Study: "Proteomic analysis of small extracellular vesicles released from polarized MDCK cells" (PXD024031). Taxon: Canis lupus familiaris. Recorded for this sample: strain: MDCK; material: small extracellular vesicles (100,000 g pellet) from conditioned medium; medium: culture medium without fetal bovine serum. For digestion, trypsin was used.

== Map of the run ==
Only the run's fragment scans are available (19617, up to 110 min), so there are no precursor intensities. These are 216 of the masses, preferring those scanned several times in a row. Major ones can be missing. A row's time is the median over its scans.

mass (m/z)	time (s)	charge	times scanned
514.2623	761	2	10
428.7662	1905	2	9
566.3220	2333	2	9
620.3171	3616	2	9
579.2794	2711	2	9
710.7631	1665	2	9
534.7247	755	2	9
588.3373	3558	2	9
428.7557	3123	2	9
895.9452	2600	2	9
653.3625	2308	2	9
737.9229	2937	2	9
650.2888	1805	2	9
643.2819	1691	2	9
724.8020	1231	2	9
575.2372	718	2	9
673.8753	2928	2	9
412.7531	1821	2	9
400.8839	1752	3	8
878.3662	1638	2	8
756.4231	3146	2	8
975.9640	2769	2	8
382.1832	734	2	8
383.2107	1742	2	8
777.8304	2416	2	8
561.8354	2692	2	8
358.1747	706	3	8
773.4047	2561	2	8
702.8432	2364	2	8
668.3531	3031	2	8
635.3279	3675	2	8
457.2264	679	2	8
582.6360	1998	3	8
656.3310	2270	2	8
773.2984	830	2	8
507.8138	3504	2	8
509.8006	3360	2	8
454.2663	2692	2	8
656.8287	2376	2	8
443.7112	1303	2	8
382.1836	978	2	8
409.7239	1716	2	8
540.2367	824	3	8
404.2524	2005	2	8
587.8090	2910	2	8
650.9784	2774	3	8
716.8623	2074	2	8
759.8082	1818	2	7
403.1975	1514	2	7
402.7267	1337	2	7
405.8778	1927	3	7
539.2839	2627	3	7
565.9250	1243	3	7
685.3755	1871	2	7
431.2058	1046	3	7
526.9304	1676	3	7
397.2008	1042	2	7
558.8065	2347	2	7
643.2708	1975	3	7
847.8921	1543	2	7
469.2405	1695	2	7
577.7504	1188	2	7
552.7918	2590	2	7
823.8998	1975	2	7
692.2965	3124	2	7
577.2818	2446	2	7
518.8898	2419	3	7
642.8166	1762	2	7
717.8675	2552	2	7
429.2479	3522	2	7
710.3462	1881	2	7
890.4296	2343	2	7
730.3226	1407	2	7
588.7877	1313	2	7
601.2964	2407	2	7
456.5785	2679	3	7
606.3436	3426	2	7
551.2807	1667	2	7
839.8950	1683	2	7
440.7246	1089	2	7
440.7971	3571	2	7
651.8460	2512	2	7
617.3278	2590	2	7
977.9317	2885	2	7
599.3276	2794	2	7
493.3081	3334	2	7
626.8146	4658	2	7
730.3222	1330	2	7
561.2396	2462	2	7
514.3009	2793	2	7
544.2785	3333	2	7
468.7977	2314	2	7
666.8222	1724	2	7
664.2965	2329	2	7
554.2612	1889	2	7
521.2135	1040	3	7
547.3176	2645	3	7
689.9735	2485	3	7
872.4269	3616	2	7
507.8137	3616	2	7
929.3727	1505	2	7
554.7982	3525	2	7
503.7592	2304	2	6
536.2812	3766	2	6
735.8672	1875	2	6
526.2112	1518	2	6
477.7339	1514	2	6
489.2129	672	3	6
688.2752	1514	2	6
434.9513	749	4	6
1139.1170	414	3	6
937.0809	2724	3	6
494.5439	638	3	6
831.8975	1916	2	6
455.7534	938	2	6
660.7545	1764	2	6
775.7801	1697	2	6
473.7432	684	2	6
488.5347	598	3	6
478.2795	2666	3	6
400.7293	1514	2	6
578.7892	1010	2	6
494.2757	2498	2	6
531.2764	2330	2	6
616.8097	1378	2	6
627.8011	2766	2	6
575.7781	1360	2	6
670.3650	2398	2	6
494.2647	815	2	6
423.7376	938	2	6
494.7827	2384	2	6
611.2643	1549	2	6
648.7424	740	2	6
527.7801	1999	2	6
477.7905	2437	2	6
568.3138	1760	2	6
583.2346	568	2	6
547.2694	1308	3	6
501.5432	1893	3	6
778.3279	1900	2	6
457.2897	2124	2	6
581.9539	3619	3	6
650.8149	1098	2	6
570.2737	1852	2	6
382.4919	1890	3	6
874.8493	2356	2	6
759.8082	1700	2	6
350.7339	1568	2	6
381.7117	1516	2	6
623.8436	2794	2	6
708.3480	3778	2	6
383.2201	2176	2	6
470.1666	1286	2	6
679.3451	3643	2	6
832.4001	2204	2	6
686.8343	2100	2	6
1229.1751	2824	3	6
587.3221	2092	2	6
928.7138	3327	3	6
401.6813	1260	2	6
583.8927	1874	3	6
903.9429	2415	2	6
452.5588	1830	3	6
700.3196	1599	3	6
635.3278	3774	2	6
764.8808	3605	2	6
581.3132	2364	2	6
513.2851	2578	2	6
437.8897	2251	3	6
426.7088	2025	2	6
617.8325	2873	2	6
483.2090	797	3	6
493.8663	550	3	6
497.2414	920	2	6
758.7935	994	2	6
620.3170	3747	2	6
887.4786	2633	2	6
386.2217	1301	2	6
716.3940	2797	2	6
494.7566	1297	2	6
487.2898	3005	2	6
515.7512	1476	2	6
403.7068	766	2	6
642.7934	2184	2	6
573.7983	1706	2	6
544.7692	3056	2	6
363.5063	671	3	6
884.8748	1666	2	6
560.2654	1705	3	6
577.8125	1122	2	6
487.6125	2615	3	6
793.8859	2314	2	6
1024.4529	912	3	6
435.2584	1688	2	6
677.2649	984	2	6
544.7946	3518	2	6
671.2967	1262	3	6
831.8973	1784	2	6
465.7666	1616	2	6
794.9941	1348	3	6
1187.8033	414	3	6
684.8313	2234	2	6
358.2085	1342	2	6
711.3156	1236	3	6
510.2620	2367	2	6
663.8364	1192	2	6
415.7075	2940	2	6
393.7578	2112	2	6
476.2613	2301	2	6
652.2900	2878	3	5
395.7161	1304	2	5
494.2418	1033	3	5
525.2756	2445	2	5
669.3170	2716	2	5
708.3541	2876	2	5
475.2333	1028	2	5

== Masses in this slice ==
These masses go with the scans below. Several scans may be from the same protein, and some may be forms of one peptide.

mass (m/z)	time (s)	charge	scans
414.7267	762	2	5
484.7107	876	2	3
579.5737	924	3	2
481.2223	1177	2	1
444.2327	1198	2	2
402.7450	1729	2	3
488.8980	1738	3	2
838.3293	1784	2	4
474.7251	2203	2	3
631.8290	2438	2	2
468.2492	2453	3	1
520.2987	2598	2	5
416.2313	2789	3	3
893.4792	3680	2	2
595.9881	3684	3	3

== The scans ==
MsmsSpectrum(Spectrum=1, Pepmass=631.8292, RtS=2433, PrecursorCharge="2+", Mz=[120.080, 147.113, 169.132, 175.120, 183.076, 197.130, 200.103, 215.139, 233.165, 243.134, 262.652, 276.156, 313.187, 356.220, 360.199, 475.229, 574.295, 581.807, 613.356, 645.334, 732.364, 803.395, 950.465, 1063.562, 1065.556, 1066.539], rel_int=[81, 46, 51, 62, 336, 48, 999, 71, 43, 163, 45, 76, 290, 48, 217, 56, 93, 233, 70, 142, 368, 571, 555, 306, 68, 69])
Peak assignments: Imm-F at 120.080, y1 at 175.120, b2-NH3 at 183.076, b2 at 200.103, b3 at 313.187, y3 at 360.199, y4 at 475.229, y5 at 574.295, y6 at 645.334, y7 at 732.364, y8 at 803.395, y9 at 950.465, y10 at 1063.562
Proposed peptide: AQIFASAVDNAR (confidence 99%)
Source protein: IF rod domain-containing protein (A0A8C0TP15)

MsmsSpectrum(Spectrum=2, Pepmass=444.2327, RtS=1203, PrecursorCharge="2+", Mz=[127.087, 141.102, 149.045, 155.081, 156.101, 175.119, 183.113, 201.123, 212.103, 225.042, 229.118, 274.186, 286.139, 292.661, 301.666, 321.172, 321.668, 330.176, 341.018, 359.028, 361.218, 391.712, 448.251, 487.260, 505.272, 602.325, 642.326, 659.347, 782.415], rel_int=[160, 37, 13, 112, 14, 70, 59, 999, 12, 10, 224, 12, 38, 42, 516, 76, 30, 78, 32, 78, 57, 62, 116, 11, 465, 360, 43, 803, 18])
Peak assignments: internal-GP-CO at 127.087, internal-GP at 155.081, y1 at 175.119, a2 at 201.123, internal-GPG at 212.103, b2 at 229.118, y2 at 274.186, b3 at 286.139, y6-H2O^2+ at 292.661, y6^2+ at 301.666, y7-H2O^2+ at 321.172, y7^2+ at 330.176, y3 at 361.218, y4 at 448.251, y5-H2O at 487.260, y5 at 505.272, y6 at 602.325, y7-NH3 at 642.326, y7 at 659.347
Proposed peptide: DLGPGSSVR (confidence 99%)
Source protein: Agrin (AGRN, A0A8C0Q319)

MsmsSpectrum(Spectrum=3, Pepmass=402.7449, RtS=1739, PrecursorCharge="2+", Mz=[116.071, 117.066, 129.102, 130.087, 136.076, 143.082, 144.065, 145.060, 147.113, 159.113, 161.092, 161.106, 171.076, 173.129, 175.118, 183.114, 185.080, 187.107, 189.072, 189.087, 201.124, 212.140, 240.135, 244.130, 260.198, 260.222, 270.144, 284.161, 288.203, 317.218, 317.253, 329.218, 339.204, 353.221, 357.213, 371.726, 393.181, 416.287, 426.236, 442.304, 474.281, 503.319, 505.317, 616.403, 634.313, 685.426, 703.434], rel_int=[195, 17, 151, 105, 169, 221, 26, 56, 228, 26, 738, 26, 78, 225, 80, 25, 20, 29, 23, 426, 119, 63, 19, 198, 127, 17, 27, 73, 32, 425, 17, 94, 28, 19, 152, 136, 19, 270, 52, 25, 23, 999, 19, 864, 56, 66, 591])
Peak assignments: y1-H2O at 129.102, y1-NH3 at 130.087, y1 at 147.113, internal-SV-CO at 159.113, a2 at 161.092, b2-H2O at 171.076, internal-SI-CO at 173.129, internal-SI-H2O at 183.114, internal-SV at 187.107, b2 at 189.087, internal-SI at 201.124, internal-SVG at 244.130, y2 at 260.198, b3-H2O at 284.161, y3 at 317.218, internal-ISVG at 357.213, y4 at 416.287, y5 at 503.319, y6 at 616.403, y7-H2O at 685.426, y7 at 703.434
Proposed peptide: TSISVGLK (confidence 99%)
Source protein: Agrin (AGRN, A0A8C0Q319)

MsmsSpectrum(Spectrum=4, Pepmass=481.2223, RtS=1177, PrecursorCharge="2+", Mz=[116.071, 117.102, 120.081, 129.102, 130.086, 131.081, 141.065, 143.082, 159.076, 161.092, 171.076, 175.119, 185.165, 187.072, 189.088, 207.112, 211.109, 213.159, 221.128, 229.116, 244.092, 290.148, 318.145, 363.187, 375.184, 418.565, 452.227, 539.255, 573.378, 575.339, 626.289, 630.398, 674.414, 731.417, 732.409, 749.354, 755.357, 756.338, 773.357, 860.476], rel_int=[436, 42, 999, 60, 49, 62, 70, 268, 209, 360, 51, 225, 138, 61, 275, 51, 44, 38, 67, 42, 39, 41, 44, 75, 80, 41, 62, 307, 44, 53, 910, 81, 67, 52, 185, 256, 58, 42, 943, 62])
Peak assignments: Imm-F at 120.081, a2 at 161.092, b2-H2O at 171.076, y1 at 175.119, b2 at 189.088, b3-H2O at 318.145, y3 at 452.227, y4 at 539.255, y5 at 626.289, y6-H2O at 755.357, y6-NH3 at 756.338, y6 at 773.357
Proposed peptide: STFSSNYR (confidence 99%)
Source protein: IF rod domain-containing protein (A0A8C0TP15)

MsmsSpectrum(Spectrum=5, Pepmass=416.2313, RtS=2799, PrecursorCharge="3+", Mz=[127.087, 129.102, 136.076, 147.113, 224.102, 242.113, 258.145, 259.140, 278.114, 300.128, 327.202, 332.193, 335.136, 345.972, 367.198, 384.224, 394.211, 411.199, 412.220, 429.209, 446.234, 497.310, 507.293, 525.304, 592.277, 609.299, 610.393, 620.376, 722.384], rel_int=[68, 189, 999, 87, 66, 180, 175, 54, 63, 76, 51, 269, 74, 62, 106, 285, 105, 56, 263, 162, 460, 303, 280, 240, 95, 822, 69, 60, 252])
Peak assignments: a2 at 127.087, y1-H2O at 129.102, Imm-Y at 136.076, y1 at 147.113, b3-H2O at 224.102, b3 at 242.113, y2-NH3 at 258.145, internal-YN at 278.114, internal-NGQ at 300.128, y3 at 332.193, internal-YNG at 335.136, a5 at 384.224, b5-H2O at 394.211, b5 at 412.220, y4-NH3 at 429.209, y4 at 446.234, a6 at 497.310, b6-H2O at 507.293, b6 at 525.304, y5-NH3 at 592.277, y5 at 609.299, b7-H2O at 620.376, y6 at 722.384
Proposed peptide: GPSGLLLYNGQK (confidence 99%)
Source protein: Agrin (AGRN, A0A8C0Q319)

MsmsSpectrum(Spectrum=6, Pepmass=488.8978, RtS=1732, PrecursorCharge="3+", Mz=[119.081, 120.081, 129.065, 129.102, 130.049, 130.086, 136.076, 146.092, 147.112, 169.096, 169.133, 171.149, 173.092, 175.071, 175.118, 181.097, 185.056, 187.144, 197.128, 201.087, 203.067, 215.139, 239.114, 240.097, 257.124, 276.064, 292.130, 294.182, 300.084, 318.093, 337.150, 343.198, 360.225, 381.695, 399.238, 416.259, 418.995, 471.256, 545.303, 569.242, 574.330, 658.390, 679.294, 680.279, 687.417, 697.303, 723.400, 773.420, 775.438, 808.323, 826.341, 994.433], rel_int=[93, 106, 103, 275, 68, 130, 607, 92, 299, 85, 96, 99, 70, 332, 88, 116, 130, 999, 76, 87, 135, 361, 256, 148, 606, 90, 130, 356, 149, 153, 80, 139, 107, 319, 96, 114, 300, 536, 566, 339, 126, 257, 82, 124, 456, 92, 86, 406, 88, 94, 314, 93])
Peak assignments: none made
Proposed peptide: unknown

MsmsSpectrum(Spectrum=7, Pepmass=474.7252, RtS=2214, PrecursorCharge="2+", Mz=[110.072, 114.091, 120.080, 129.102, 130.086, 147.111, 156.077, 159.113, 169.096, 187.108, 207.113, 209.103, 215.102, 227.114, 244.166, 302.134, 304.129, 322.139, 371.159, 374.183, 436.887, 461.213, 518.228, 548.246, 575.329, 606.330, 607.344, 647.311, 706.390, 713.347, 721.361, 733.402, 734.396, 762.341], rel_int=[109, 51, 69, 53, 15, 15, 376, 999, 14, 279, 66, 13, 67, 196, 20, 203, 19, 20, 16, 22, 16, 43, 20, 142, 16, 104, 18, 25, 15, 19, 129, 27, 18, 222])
Peak assignments: Imm-H at 110.072, Imm-F at 120.080, y1 at 156.077, a2 at 159.113, b2-H2O at 169.096, b2 at 187.108, y2-H2O at 209.103, internal-VD at 215.102, y2 at 227.114, b3 at 302.134, internal-SSF-H2O at 304.129, internal-SSF at 322.139, y3 at 374.183, y4 at 461.213, y5 at 548.246, y6 at 647.311, y7 at 762.341
Proposed peptide: SVDVSSFAH (confidence 99%)
Source protein: Agrin (AGRN, A0A8C0Q319)

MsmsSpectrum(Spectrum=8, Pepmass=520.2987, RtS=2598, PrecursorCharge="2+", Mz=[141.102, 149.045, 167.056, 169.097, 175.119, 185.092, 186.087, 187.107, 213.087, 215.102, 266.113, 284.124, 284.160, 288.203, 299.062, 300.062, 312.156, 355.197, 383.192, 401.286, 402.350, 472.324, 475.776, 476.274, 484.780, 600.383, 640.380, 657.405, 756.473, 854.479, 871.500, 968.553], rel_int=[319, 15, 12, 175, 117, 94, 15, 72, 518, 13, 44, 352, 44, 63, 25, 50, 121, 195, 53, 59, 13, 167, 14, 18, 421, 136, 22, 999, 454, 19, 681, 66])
Peak assignments: a2 at 141.102, b2 at 169.097, y1 at 175.119, internal-PD-CO at 185.092, internal-GQ at 186.087, internal-DV-CO at 187.107, internal-PD at 213.087, internal-DV at 215.102, b3-H2O at 266.113, b3 at 284.124, y2 at 288.203, internal-PDV at 312.156, a4 at 355.197, b4 at 383.192, y3 at 401.286, y4 at 472.324, y9-H2O^2+ at 475.776, y9^2+ at 484.780, y5 at 600.383, y6-NH3 at 640.380, y6 at 657.405, y7 at 756.473, y8-NH3 at 854.479, y8 at 871.500, y9 at 968.553
Proposed peptide: APDVGQALLR (confidence 99%)
Source protein: Agrin (AGRN, A0A8C0Q319)

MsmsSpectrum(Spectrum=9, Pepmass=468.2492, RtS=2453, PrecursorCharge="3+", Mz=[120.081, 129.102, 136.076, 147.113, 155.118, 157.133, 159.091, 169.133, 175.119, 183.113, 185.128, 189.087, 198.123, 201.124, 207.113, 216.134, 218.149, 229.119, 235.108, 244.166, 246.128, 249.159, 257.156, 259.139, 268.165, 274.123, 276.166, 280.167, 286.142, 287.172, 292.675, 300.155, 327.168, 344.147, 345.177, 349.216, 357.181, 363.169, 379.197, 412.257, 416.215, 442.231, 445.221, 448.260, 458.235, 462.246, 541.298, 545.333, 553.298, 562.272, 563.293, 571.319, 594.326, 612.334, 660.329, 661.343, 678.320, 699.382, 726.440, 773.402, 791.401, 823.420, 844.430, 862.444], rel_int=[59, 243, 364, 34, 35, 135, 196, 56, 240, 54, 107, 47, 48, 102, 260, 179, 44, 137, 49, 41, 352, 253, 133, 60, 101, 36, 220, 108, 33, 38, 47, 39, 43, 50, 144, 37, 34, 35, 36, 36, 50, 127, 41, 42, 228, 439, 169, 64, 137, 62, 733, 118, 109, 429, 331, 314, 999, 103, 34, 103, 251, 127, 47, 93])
Peak assignments: internal-AL-CO at 157.133, Imm-W at 159.091, y1 at 175.119, internal-AL at 185.128, b2-H2O at 198.123, internal-LD-CO at 201.124, b2 at 216.134, internal-LD at 229.119, y2-NH3 at 259.139, internal-PVA at 268.165, y2 at 276.166, internal-ALD at 300.155, b3-H2O at 327.168, b3 at 345.177, b4 at 442.231, y3-NH3 at 445.221, y3 at 462.246, b5 at 541.298, y4 at 563.293, b6-H2O at 594.326, b6 at 612.334, y5 at 678.320, y6 at 791.401, b8-NH3 at 823.420, y7-H2O at 844.430, y7 at 862.444
Proposed peptide: SKEPVALDTWTR (confidence 99%)
Source protein: Agrin (AGRN, A0A8C0Q319)

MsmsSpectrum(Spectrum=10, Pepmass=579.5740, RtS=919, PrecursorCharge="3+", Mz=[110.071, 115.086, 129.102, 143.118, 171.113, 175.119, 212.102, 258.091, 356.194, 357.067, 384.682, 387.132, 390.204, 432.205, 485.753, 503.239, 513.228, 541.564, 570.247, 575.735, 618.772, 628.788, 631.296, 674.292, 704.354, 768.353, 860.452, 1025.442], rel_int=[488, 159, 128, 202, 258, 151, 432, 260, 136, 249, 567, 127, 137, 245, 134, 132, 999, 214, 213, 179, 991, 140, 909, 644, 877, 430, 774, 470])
Peak assignments: Imm-H at 110.071, y1 at 175.119, b2 at 212.102, internal-PC(cam) at 258.091, y7^2+ at 384.682, internal-PC(cam)E at 387.132, y3 at 432.205, y4 at 503.239, y9^2+ at 513.228, y10^2+ at 570.247, y11^2+ at 618.772, y6 at 631.296, y12-H2O^2+ at 674.292, y7 at 768.353, y9 at 1025.442
Proposed peptide: NPC(cam)EPNPC(cam)HGAAPC(cam)R (confidence 99%)
Source protein: Agrin (AGRN, A0A8C0Q319)

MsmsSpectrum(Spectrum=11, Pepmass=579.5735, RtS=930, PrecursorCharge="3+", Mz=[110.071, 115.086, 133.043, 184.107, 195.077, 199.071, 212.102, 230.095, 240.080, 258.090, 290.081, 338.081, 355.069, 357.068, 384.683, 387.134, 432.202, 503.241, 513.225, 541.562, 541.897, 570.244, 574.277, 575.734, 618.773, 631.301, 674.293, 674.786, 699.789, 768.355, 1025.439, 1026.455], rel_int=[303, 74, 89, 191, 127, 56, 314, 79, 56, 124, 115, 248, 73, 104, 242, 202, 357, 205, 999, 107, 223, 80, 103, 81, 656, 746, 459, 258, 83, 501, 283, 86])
Same precursor as scan 10 and at about the same time. Recurring here: scan 10's y4, y6, y7, y7^2+, y9, y9^2+, y10^2+ and y11^2+.
Peak assignments: Imm-H at 110.071, Imm-C(cam) at 133.043, a2 at 184.107, b2-NH3 at 195.077, b2 at 212.102, internal-PC(cam)-CO at 230.095, internal-PC(cam) at 258.090, internal-C(cam)E at 290.081, y7^2+ at 384.683, internal-PC(cam)E at 387.134, y3 at 432.202, y4 at 503.241, y9^2+ at 513.225, y14^3+ at 541.562, y10^2+ at 570.244, y5 at 574.277, y11^2+ at 618.773, y6 at 631.301, y12-H2O^2+ at 674.293, y12-NH3^2+ at 674.786, y7 at 768.355, y9 at 1025.439
Proposed peptide: NPC(cam)EPNPC(cam)HGAAPC(cam)R (confidence 99%)
Source protein: Agrin (AGRN, A0A8C0Q319)

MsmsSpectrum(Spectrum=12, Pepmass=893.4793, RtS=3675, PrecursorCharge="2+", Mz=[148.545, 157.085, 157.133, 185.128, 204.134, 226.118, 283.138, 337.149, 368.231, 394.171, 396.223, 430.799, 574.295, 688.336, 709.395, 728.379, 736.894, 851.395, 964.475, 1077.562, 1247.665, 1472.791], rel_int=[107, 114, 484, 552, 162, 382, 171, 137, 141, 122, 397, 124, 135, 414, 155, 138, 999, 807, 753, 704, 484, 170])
Peak assignments: a2 at 157.133, b2 at 185.128, y2 at 204.134, internal-PQ at 226.118, internal-PQG at 283.138, internal-PQGL at 396.223, y6 at 574.295, y7 at 688.336, b7 at 709.395, y14-NH3^2+ at 728.379, y14^2+ at 736.894, y8 at 851.395, y9 at 964.475, y10 at 1077.562, y12 at 1247.665, y14 at 1472.791
Proposed peptide: ALEPQGLLLYNGNAQGK (confidence 99%)
Source protein: Agrin (AGRN, A0A8C0Q319)

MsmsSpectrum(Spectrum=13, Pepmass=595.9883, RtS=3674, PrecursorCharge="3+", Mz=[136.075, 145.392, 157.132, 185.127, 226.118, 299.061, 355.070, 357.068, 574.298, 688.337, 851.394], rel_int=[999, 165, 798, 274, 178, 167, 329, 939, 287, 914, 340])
Same neutral mass as scan 12, at another charge and at about the same time. Recurring here: scan 12's b2, y6, y7 and y8.
Peak assignments: Imm-Y at 136.075, a2 at 157.132, b2 at 185.127, internal-PQ at 226.118, y6 at 574.298, y7 at 688.337, y8 at 851.394
Proposed peptide: ALEPQGLLLYNGNAQGK (confidence 90%)
Source protein: Agrin (AGRN, A0A8C0Q319)

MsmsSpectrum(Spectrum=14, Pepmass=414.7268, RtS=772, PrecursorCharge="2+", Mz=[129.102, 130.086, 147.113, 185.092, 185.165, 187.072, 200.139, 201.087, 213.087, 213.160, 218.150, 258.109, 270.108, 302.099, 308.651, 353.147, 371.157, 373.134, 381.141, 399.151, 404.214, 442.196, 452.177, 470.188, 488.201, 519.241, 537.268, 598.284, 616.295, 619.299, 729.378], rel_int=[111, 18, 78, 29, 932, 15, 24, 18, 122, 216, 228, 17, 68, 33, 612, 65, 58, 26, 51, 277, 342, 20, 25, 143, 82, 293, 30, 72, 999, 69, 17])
Peak assignments: y1-H2O at 129.102, y1-NH3 at 130.086, y1 at 147.113, internal-PD-CO at 185.092, a2 at 185.165, internal-GE at 187.072, y2-H2O at 200.139, internal-EA at 201.087, internal-PD at 213.087, b2 at 213.160, y2 at 218.150, internal-GEA at 258.109, internal-PDG at 270.108, internal-DGE at 302.099, y6^2+ at 308.651, internal-DGEA at 373.134, internal-PDGE at 399.151, y4 at 404.214, internal-PDGEA at 470.188, y5 at 519.241, y6-H2O at 598.284, y6 at 616.295, y7 at 729.378
Proposed peptide: VLPDGEAK (confidence 99%)
Source protein: Agrin (AGRN, A0A8C0Q319)

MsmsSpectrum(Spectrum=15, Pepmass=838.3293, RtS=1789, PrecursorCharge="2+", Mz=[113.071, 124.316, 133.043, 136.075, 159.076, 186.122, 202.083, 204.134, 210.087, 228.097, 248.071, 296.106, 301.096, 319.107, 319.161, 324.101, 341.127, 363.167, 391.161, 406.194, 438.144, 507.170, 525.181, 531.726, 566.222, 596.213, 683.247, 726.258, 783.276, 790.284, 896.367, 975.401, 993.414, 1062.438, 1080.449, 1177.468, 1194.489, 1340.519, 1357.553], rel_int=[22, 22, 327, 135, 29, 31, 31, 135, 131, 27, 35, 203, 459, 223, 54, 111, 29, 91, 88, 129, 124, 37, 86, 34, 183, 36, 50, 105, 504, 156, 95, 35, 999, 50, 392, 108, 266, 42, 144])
Peak assignments: Imm-C(cam) at 133.043, Imm-Y at 136.075, b2 at 159.076, y2-H2O at 186.122, internal-NS at 202.083, y2 at 204.134, internal-SC(cam) at 248.071, internal-C(cam)Y-CO at 296.106, b3-H2O at 301.096, b3 at 319.107, y3 at 319.161, internal-C(cam)Y at 324.101, y4 at 406.194, internal-C(cam)YN at 438.144, y10-H2O^2+ at 531.726, y5 at 566.222, b5 at 596.213, b6 at 683.247, y6 at 726.258, y7 at 783.276, y8 at 896.367, y9-H2O at 975.401, y9 at 993.414, y10-H2O at 1062.438, y10 at 1080.449, y11-NH3 at 1177.468, y11 at 1194.489, y12-NH3 at 1340.519, y12 at 1357.553
Proposed peptide: ASC(cam)YNSPLGC(cam)C(cam)SDGK (confidence 99%)
Source protein: Agrin (AGRN, A0A8C0Q319)

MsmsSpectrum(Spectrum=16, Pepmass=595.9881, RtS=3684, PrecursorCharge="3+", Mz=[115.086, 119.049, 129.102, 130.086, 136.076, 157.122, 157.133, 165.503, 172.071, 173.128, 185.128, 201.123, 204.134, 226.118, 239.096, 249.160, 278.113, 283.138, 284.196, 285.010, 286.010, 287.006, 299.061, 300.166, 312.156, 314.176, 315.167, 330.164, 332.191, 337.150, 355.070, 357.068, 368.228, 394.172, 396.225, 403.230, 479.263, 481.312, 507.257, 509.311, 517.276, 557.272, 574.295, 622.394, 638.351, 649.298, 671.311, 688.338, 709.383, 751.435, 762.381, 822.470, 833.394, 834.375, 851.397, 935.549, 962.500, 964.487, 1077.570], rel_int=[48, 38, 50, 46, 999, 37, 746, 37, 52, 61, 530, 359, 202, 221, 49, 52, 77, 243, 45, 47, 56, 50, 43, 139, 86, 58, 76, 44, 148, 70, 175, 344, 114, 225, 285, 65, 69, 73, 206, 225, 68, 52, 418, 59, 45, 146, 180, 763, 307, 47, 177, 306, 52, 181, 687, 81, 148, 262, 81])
Same precursor as scan 13 and at about the same time. The peaks in common include scan 13's b2, y6, y7 and y8.
Peak assignments: y1-H2O at 129.102, y1-NH3 at 130.086, Imm-Y at 136.076, a2 at 157.133, internal-NG at 172.071, b2 at 185.128, y2 at 204.134, internal-PQ at 226.118, internal-YN at 278.113, internal-PQG at 283.138, internal-GLL at 284.196, b3 at 314.176, y3-NH3 at 315.167, y3 at 332.191, internal-PQGL at 396.225, y4 at 403.230, internal-PQGLL at 509.311, y5 at 517.276, y6-NH3 at 557.272, y6 at 574.295, internal-PQGLLL at 622.394, y7-NH3 at 671.311, y7 at 688.338, b7 at 709.383, b8 at 822.470, y8-NH3 at 834.375, y8 at 851.397, b9 at 935.549, y9 at 964.487, y10 at 1077.570
Proposed peptide: ALEPQGLLLYNGNAQGK (confidence 99%)
Source protein: Agrin (AGRN, A0A8C0Q319)

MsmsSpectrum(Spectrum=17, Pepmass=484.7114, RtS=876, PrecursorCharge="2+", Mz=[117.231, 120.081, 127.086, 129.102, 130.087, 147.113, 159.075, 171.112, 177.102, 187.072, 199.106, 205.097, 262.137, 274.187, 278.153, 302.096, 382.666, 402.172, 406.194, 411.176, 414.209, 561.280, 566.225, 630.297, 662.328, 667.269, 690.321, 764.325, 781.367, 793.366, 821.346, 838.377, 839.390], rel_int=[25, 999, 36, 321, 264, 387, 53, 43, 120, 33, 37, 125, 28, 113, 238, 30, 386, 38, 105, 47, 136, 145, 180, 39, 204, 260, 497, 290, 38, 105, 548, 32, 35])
Peak assignments: Imm-F at 120.081, y1-H2O at 129.102, y1-NH3 at 130.087, y1 at 147.113, internal-PT-CO at 171.112, a2 at 177.102, internal-PT at 199.106, b2 at 205.097, y2 at 262.137, y7^2+ at 382.666, y8-H2O^2+ at 402.172, y4 at 406.194, y8^2+ at 411.176, y5 at 566.225, y6 at 667.269, y7 at 764.325, y8 at 821.346
Proposed peptide: FGPTC(cam)SGDK (confidence 99%)
Source protein: Agrin (AGRN, A0A8C0Q319)

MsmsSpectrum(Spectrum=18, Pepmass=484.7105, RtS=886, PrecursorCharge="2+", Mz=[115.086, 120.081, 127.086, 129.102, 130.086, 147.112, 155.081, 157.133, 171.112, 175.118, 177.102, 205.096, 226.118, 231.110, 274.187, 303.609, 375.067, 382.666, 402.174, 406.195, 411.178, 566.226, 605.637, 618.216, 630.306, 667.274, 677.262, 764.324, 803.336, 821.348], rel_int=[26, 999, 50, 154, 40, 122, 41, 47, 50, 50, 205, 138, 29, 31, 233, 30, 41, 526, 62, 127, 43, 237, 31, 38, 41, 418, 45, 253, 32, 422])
The same precursor as scan 17 and at about the same time. The peaks in common include that scan's y1, y4, y5, y6, y7, y7^2+, y8 and y8^2+.
Peak assignments: Imm-F at 120.081, internal-GP-CO at 127.086, y1-H2O at 129.102, y1-NH3 at 130.086, y1 at 147.112, internal-GP at 155.081, a2 at 177.102, b2 at 205.096, y7^2+ at 382.666, y8-H2O^2+ at 402.174, y4 at 406.195, y8^2+ at 411.178, y5 at 566.226, internal-PTC(cam)SGD at 618.216, y6 at 667.274, y7 at 764.324, y8-H2O at 803.336, y8 at 821.348
Proposed peptide: FGPTC(cam)SGDK (confidence 99%)
Source protein: Agrin (AGRN, A0A8C0Q319)

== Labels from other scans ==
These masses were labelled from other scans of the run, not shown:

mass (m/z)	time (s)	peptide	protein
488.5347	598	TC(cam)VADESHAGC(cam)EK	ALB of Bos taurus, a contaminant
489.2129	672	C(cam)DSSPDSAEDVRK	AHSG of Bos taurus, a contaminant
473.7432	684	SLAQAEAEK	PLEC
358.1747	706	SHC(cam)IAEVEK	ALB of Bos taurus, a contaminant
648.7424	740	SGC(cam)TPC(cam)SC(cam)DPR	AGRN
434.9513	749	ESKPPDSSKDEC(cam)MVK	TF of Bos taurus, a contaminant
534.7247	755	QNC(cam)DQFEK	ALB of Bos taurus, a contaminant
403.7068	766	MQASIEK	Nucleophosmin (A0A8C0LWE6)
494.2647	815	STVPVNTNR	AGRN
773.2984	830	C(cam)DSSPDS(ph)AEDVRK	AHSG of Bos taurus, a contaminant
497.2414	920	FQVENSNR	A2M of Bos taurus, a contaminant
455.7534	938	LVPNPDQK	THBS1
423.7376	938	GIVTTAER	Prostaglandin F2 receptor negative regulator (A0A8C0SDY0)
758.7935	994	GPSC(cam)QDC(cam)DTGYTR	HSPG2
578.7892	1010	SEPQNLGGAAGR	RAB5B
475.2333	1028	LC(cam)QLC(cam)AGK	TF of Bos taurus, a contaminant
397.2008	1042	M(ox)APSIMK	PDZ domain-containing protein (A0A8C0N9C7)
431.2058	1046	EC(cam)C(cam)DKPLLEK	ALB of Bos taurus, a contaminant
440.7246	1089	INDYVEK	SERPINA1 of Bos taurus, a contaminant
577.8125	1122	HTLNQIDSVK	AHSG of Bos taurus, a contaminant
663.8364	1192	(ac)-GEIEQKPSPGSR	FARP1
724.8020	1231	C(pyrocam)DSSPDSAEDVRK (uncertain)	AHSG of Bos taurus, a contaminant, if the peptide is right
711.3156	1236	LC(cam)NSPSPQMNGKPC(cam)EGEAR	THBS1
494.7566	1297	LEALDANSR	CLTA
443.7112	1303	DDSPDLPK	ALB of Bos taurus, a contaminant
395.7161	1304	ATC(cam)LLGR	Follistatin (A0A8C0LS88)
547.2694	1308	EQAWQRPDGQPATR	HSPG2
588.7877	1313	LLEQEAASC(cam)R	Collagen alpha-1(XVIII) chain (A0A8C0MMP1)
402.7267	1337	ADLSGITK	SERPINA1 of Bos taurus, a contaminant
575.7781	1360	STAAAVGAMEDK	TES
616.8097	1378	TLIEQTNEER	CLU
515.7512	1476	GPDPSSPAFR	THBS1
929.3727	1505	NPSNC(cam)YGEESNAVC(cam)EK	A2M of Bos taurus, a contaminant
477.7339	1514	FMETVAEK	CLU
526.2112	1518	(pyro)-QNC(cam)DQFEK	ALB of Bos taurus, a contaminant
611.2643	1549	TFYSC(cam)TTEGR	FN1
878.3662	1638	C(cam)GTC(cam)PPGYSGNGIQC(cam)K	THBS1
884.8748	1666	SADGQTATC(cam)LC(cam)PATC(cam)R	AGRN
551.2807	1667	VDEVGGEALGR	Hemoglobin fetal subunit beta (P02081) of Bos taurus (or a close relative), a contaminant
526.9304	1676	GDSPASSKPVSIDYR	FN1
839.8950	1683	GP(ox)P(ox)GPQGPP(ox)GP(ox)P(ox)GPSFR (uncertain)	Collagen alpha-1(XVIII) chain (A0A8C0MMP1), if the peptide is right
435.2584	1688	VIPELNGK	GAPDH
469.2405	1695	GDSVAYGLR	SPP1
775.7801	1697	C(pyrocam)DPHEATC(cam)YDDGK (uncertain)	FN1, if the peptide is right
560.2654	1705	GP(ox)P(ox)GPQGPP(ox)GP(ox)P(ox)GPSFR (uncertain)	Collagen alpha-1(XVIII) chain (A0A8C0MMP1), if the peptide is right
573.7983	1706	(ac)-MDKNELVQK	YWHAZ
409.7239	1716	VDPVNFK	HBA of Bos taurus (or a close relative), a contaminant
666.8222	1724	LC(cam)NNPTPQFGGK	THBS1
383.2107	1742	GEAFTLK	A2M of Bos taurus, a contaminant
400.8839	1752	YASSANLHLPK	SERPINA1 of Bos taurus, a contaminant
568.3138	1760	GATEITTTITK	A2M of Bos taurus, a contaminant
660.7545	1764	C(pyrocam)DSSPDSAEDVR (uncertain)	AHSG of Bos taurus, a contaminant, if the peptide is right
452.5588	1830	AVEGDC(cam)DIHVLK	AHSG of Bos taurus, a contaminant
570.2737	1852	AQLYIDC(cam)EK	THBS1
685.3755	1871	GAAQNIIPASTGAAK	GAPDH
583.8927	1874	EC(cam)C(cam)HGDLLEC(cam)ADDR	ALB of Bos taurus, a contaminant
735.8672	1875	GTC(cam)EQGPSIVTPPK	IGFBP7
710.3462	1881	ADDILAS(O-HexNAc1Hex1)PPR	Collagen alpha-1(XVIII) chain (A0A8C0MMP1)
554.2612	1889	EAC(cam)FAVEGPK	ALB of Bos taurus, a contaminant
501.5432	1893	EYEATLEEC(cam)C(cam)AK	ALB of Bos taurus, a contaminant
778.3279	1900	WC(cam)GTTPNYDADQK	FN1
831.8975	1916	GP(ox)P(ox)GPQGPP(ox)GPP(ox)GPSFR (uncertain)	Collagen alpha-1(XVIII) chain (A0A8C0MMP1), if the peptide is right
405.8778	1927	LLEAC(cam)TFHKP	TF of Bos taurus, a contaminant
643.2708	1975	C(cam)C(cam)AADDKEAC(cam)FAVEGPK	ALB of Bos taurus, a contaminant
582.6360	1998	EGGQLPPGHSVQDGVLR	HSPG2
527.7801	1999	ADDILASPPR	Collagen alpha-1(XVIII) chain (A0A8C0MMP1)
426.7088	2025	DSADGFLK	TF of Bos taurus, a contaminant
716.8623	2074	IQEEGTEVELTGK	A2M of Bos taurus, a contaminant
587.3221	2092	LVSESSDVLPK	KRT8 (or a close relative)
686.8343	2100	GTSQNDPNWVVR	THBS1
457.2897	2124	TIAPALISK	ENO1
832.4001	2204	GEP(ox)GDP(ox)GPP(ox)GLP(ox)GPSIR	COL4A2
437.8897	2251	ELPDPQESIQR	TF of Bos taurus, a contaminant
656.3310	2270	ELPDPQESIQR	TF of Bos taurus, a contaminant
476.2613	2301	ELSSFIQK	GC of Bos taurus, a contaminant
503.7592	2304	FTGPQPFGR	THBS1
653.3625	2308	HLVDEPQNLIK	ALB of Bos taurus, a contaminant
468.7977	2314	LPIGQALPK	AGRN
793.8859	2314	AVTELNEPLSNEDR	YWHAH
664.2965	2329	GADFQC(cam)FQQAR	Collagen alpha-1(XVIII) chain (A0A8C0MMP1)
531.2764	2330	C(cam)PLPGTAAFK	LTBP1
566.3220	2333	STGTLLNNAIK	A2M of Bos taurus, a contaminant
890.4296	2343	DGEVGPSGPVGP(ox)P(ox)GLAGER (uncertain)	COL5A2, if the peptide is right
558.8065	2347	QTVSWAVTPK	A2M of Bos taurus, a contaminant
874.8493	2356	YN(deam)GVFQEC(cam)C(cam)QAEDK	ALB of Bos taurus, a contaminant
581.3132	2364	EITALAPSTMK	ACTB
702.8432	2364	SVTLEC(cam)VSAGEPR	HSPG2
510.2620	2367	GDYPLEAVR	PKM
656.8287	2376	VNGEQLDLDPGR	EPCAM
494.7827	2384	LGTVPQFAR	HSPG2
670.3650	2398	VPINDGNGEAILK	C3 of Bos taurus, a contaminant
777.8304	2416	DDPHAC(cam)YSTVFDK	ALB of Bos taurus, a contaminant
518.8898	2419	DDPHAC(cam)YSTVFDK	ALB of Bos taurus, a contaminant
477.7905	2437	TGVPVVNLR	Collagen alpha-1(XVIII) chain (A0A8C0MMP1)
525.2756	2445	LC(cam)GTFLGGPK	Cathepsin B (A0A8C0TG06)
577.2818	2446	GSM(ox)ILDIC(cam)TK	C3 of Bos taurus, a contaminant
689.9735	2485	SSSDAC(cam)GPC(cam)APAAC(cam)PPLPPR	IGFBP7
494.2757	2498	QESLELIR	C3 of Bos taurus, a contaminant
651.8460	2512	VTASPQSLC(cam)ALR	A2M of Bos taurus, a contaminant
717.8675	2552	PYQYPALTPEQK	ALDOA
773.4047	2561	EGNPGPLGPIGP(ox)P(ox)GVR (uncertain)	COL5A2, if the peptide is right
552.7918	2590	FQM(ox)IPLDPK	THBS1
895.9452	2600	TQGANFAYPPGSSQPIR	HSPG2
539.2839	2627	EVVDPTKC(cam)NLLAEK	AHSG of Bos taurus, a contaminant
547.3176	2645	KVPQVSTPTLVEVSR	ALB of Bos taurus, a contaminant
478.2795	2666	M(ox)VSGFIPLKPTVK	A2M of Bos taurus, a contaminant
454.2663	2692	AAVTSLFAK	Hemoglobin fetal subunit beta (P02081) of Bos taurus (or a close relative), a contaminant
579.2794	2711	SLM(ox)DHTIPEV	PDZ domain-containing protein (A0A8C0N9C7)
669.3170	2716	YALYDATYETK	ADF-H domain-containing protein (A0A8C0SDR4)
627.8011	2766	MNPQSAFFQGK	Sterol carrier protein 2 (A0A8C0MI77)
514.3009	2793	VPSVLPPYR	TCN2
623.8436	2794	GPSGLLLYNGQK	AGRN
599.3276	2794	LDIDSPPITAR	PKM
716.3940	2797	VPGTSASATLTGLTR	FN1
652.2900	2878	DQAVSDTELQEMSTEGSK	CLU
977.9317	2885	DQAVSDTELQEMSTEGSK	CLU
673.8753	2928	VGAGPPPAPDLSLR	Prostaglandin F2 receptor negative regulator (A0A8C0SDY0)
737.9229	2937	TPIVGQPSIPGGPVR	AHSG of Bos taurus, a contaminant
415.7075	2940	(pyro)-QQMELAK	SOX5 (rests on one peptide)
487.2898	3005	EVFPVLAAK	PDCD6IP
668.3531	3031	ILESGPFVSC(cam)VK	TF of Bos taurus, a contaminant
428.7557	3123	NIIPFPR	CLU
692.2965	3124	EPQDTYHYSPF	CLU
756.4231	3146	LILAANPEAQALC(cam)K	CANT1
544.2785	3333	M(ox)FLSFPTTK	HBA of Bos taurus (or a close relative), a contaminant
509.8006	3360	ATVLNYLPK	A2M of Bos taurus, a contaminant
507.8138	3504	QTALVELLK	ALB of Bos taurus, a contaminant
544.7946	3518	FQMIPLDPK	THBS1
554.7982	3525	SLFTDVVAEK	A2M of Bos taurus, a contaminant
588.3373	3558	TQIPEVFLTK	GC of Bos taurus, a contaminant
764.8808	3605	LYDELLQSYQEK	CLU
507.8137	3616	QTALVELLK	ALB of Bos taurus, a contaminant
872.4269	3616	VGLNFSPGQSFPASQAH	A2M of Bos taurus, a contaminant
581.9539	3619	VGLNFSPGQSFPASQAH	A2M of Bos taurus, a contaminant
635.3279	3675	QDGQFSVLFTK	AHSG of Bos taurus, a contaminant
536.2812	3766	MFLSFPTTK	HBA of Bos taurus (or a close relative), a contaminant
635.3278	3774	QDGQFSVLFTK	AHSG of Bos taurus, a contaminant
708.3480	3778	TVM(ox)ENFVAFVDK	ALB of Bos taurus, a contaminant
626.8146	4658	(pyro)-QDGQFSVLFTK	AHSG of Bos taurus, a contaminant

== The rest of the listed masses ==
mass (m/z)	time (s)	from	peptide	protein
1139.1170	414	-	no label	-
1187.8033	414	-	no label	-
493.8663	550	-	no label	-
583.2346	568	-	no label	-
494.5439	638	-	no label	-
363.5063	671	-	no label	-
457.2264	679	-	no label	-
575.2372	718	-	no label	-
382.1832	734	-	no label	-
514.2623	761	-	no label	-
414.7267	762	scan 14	VLPDGEAK	AGRN
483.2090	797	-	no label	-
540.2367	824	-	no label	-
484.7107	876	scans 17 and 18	FGPTC(cam)SGDK	AGRN
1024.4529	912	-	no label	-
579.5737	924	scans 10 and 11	NPC(cam)EPNPC(cam)HGAAPC(cam)R	AGRN
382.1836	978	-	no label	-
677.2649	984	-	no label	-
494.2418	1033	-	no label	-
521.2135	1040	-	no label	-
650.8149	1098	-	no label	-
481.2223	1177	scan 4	STFSSNYR	IF rod domain-containing protein (A0A8C0TP15)
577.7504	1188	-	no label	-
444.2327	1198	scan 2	DLGPGSSVR	AGRN
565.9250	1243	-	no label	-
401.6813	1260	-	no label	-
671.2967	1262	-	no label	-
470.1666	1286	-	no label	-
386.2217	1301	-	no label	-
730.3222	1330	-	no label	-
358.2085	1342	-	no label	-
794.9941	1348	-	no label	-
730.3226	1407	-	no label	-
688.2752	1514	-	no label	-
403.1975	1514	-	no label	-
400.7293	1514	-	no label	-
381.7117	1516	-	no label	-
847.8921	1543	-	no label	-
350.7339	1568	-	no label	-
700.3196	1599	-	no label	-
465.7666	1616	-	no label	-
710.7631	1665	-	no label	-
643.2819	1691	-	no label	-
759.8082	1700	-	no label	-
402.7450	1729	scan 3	TSISVGLK	AGRN
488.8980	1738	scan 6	no label	-
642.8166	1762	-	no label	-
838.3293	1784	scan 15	ASC(cam)YNSPLGC(cam)C(cam)SDGK	AGRN
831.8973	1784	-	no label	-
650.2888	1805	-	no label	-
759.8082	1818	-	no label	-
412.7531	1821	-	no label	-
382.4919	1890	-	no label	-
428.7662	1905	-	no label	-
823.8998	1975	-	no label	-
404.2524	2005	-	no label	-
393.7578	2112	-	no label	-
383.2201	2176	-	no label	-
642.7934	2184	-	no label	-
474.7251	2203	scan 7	SVDVSSFAH	AGRN
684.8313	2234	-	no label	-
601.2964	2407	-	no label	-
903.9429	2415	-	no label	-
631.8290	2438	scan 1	AQIFASAVDNAR	IF rod domain-containing protein (A0A8C0TP15)
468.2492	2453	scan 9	SKEPVALDTWTR	AGRN
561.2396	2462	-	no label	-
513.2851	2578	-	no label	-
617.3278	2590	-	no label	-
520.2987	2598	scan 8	APDVGQALLR	AGRN
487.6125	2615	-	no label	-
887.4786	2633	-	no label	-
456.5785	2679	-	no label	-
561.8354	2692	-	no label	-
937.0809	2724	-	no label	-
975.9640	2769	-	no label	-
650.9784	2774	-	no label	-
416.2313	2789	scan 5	GPSGLLLYNGQK	AGRN
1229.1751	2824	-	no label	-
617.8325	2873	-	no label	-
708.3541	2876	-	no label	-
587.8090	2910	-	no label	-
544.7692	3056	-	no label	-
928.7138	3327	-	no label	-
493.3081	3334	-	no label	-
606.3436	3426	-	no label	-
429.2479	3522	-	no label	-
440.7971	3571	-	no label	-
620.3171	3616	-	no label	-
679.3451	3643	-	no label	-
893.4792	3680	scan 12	ALEPQGLLLYNGNAQGK	AGRN
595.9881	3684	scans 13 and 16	ALEPQGLLLYNGNAQGK	AGRN
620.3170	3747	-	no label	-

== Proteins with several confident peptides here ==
- Scans 1 and 4: 2 peptides of IF rod domain-containing protein (A0A8C0TP15). These scans cover residues 7-14 and 139-150 of its 460 residues.
- Scans 2, 3, 5, 7, 8, 9, 10, 11, 12, 13, 14, 15, 16, 17 and 18: 11 peptides of Agrin (AGRN, A0A8C0Q319). These scans cover residues 1130-1144, 1220-1228, 1243-1252, 1430-1446, 1538-1545, 1609-1640, 1700-1711, 1743-1754 and 1839-1847 of its 2096 residues.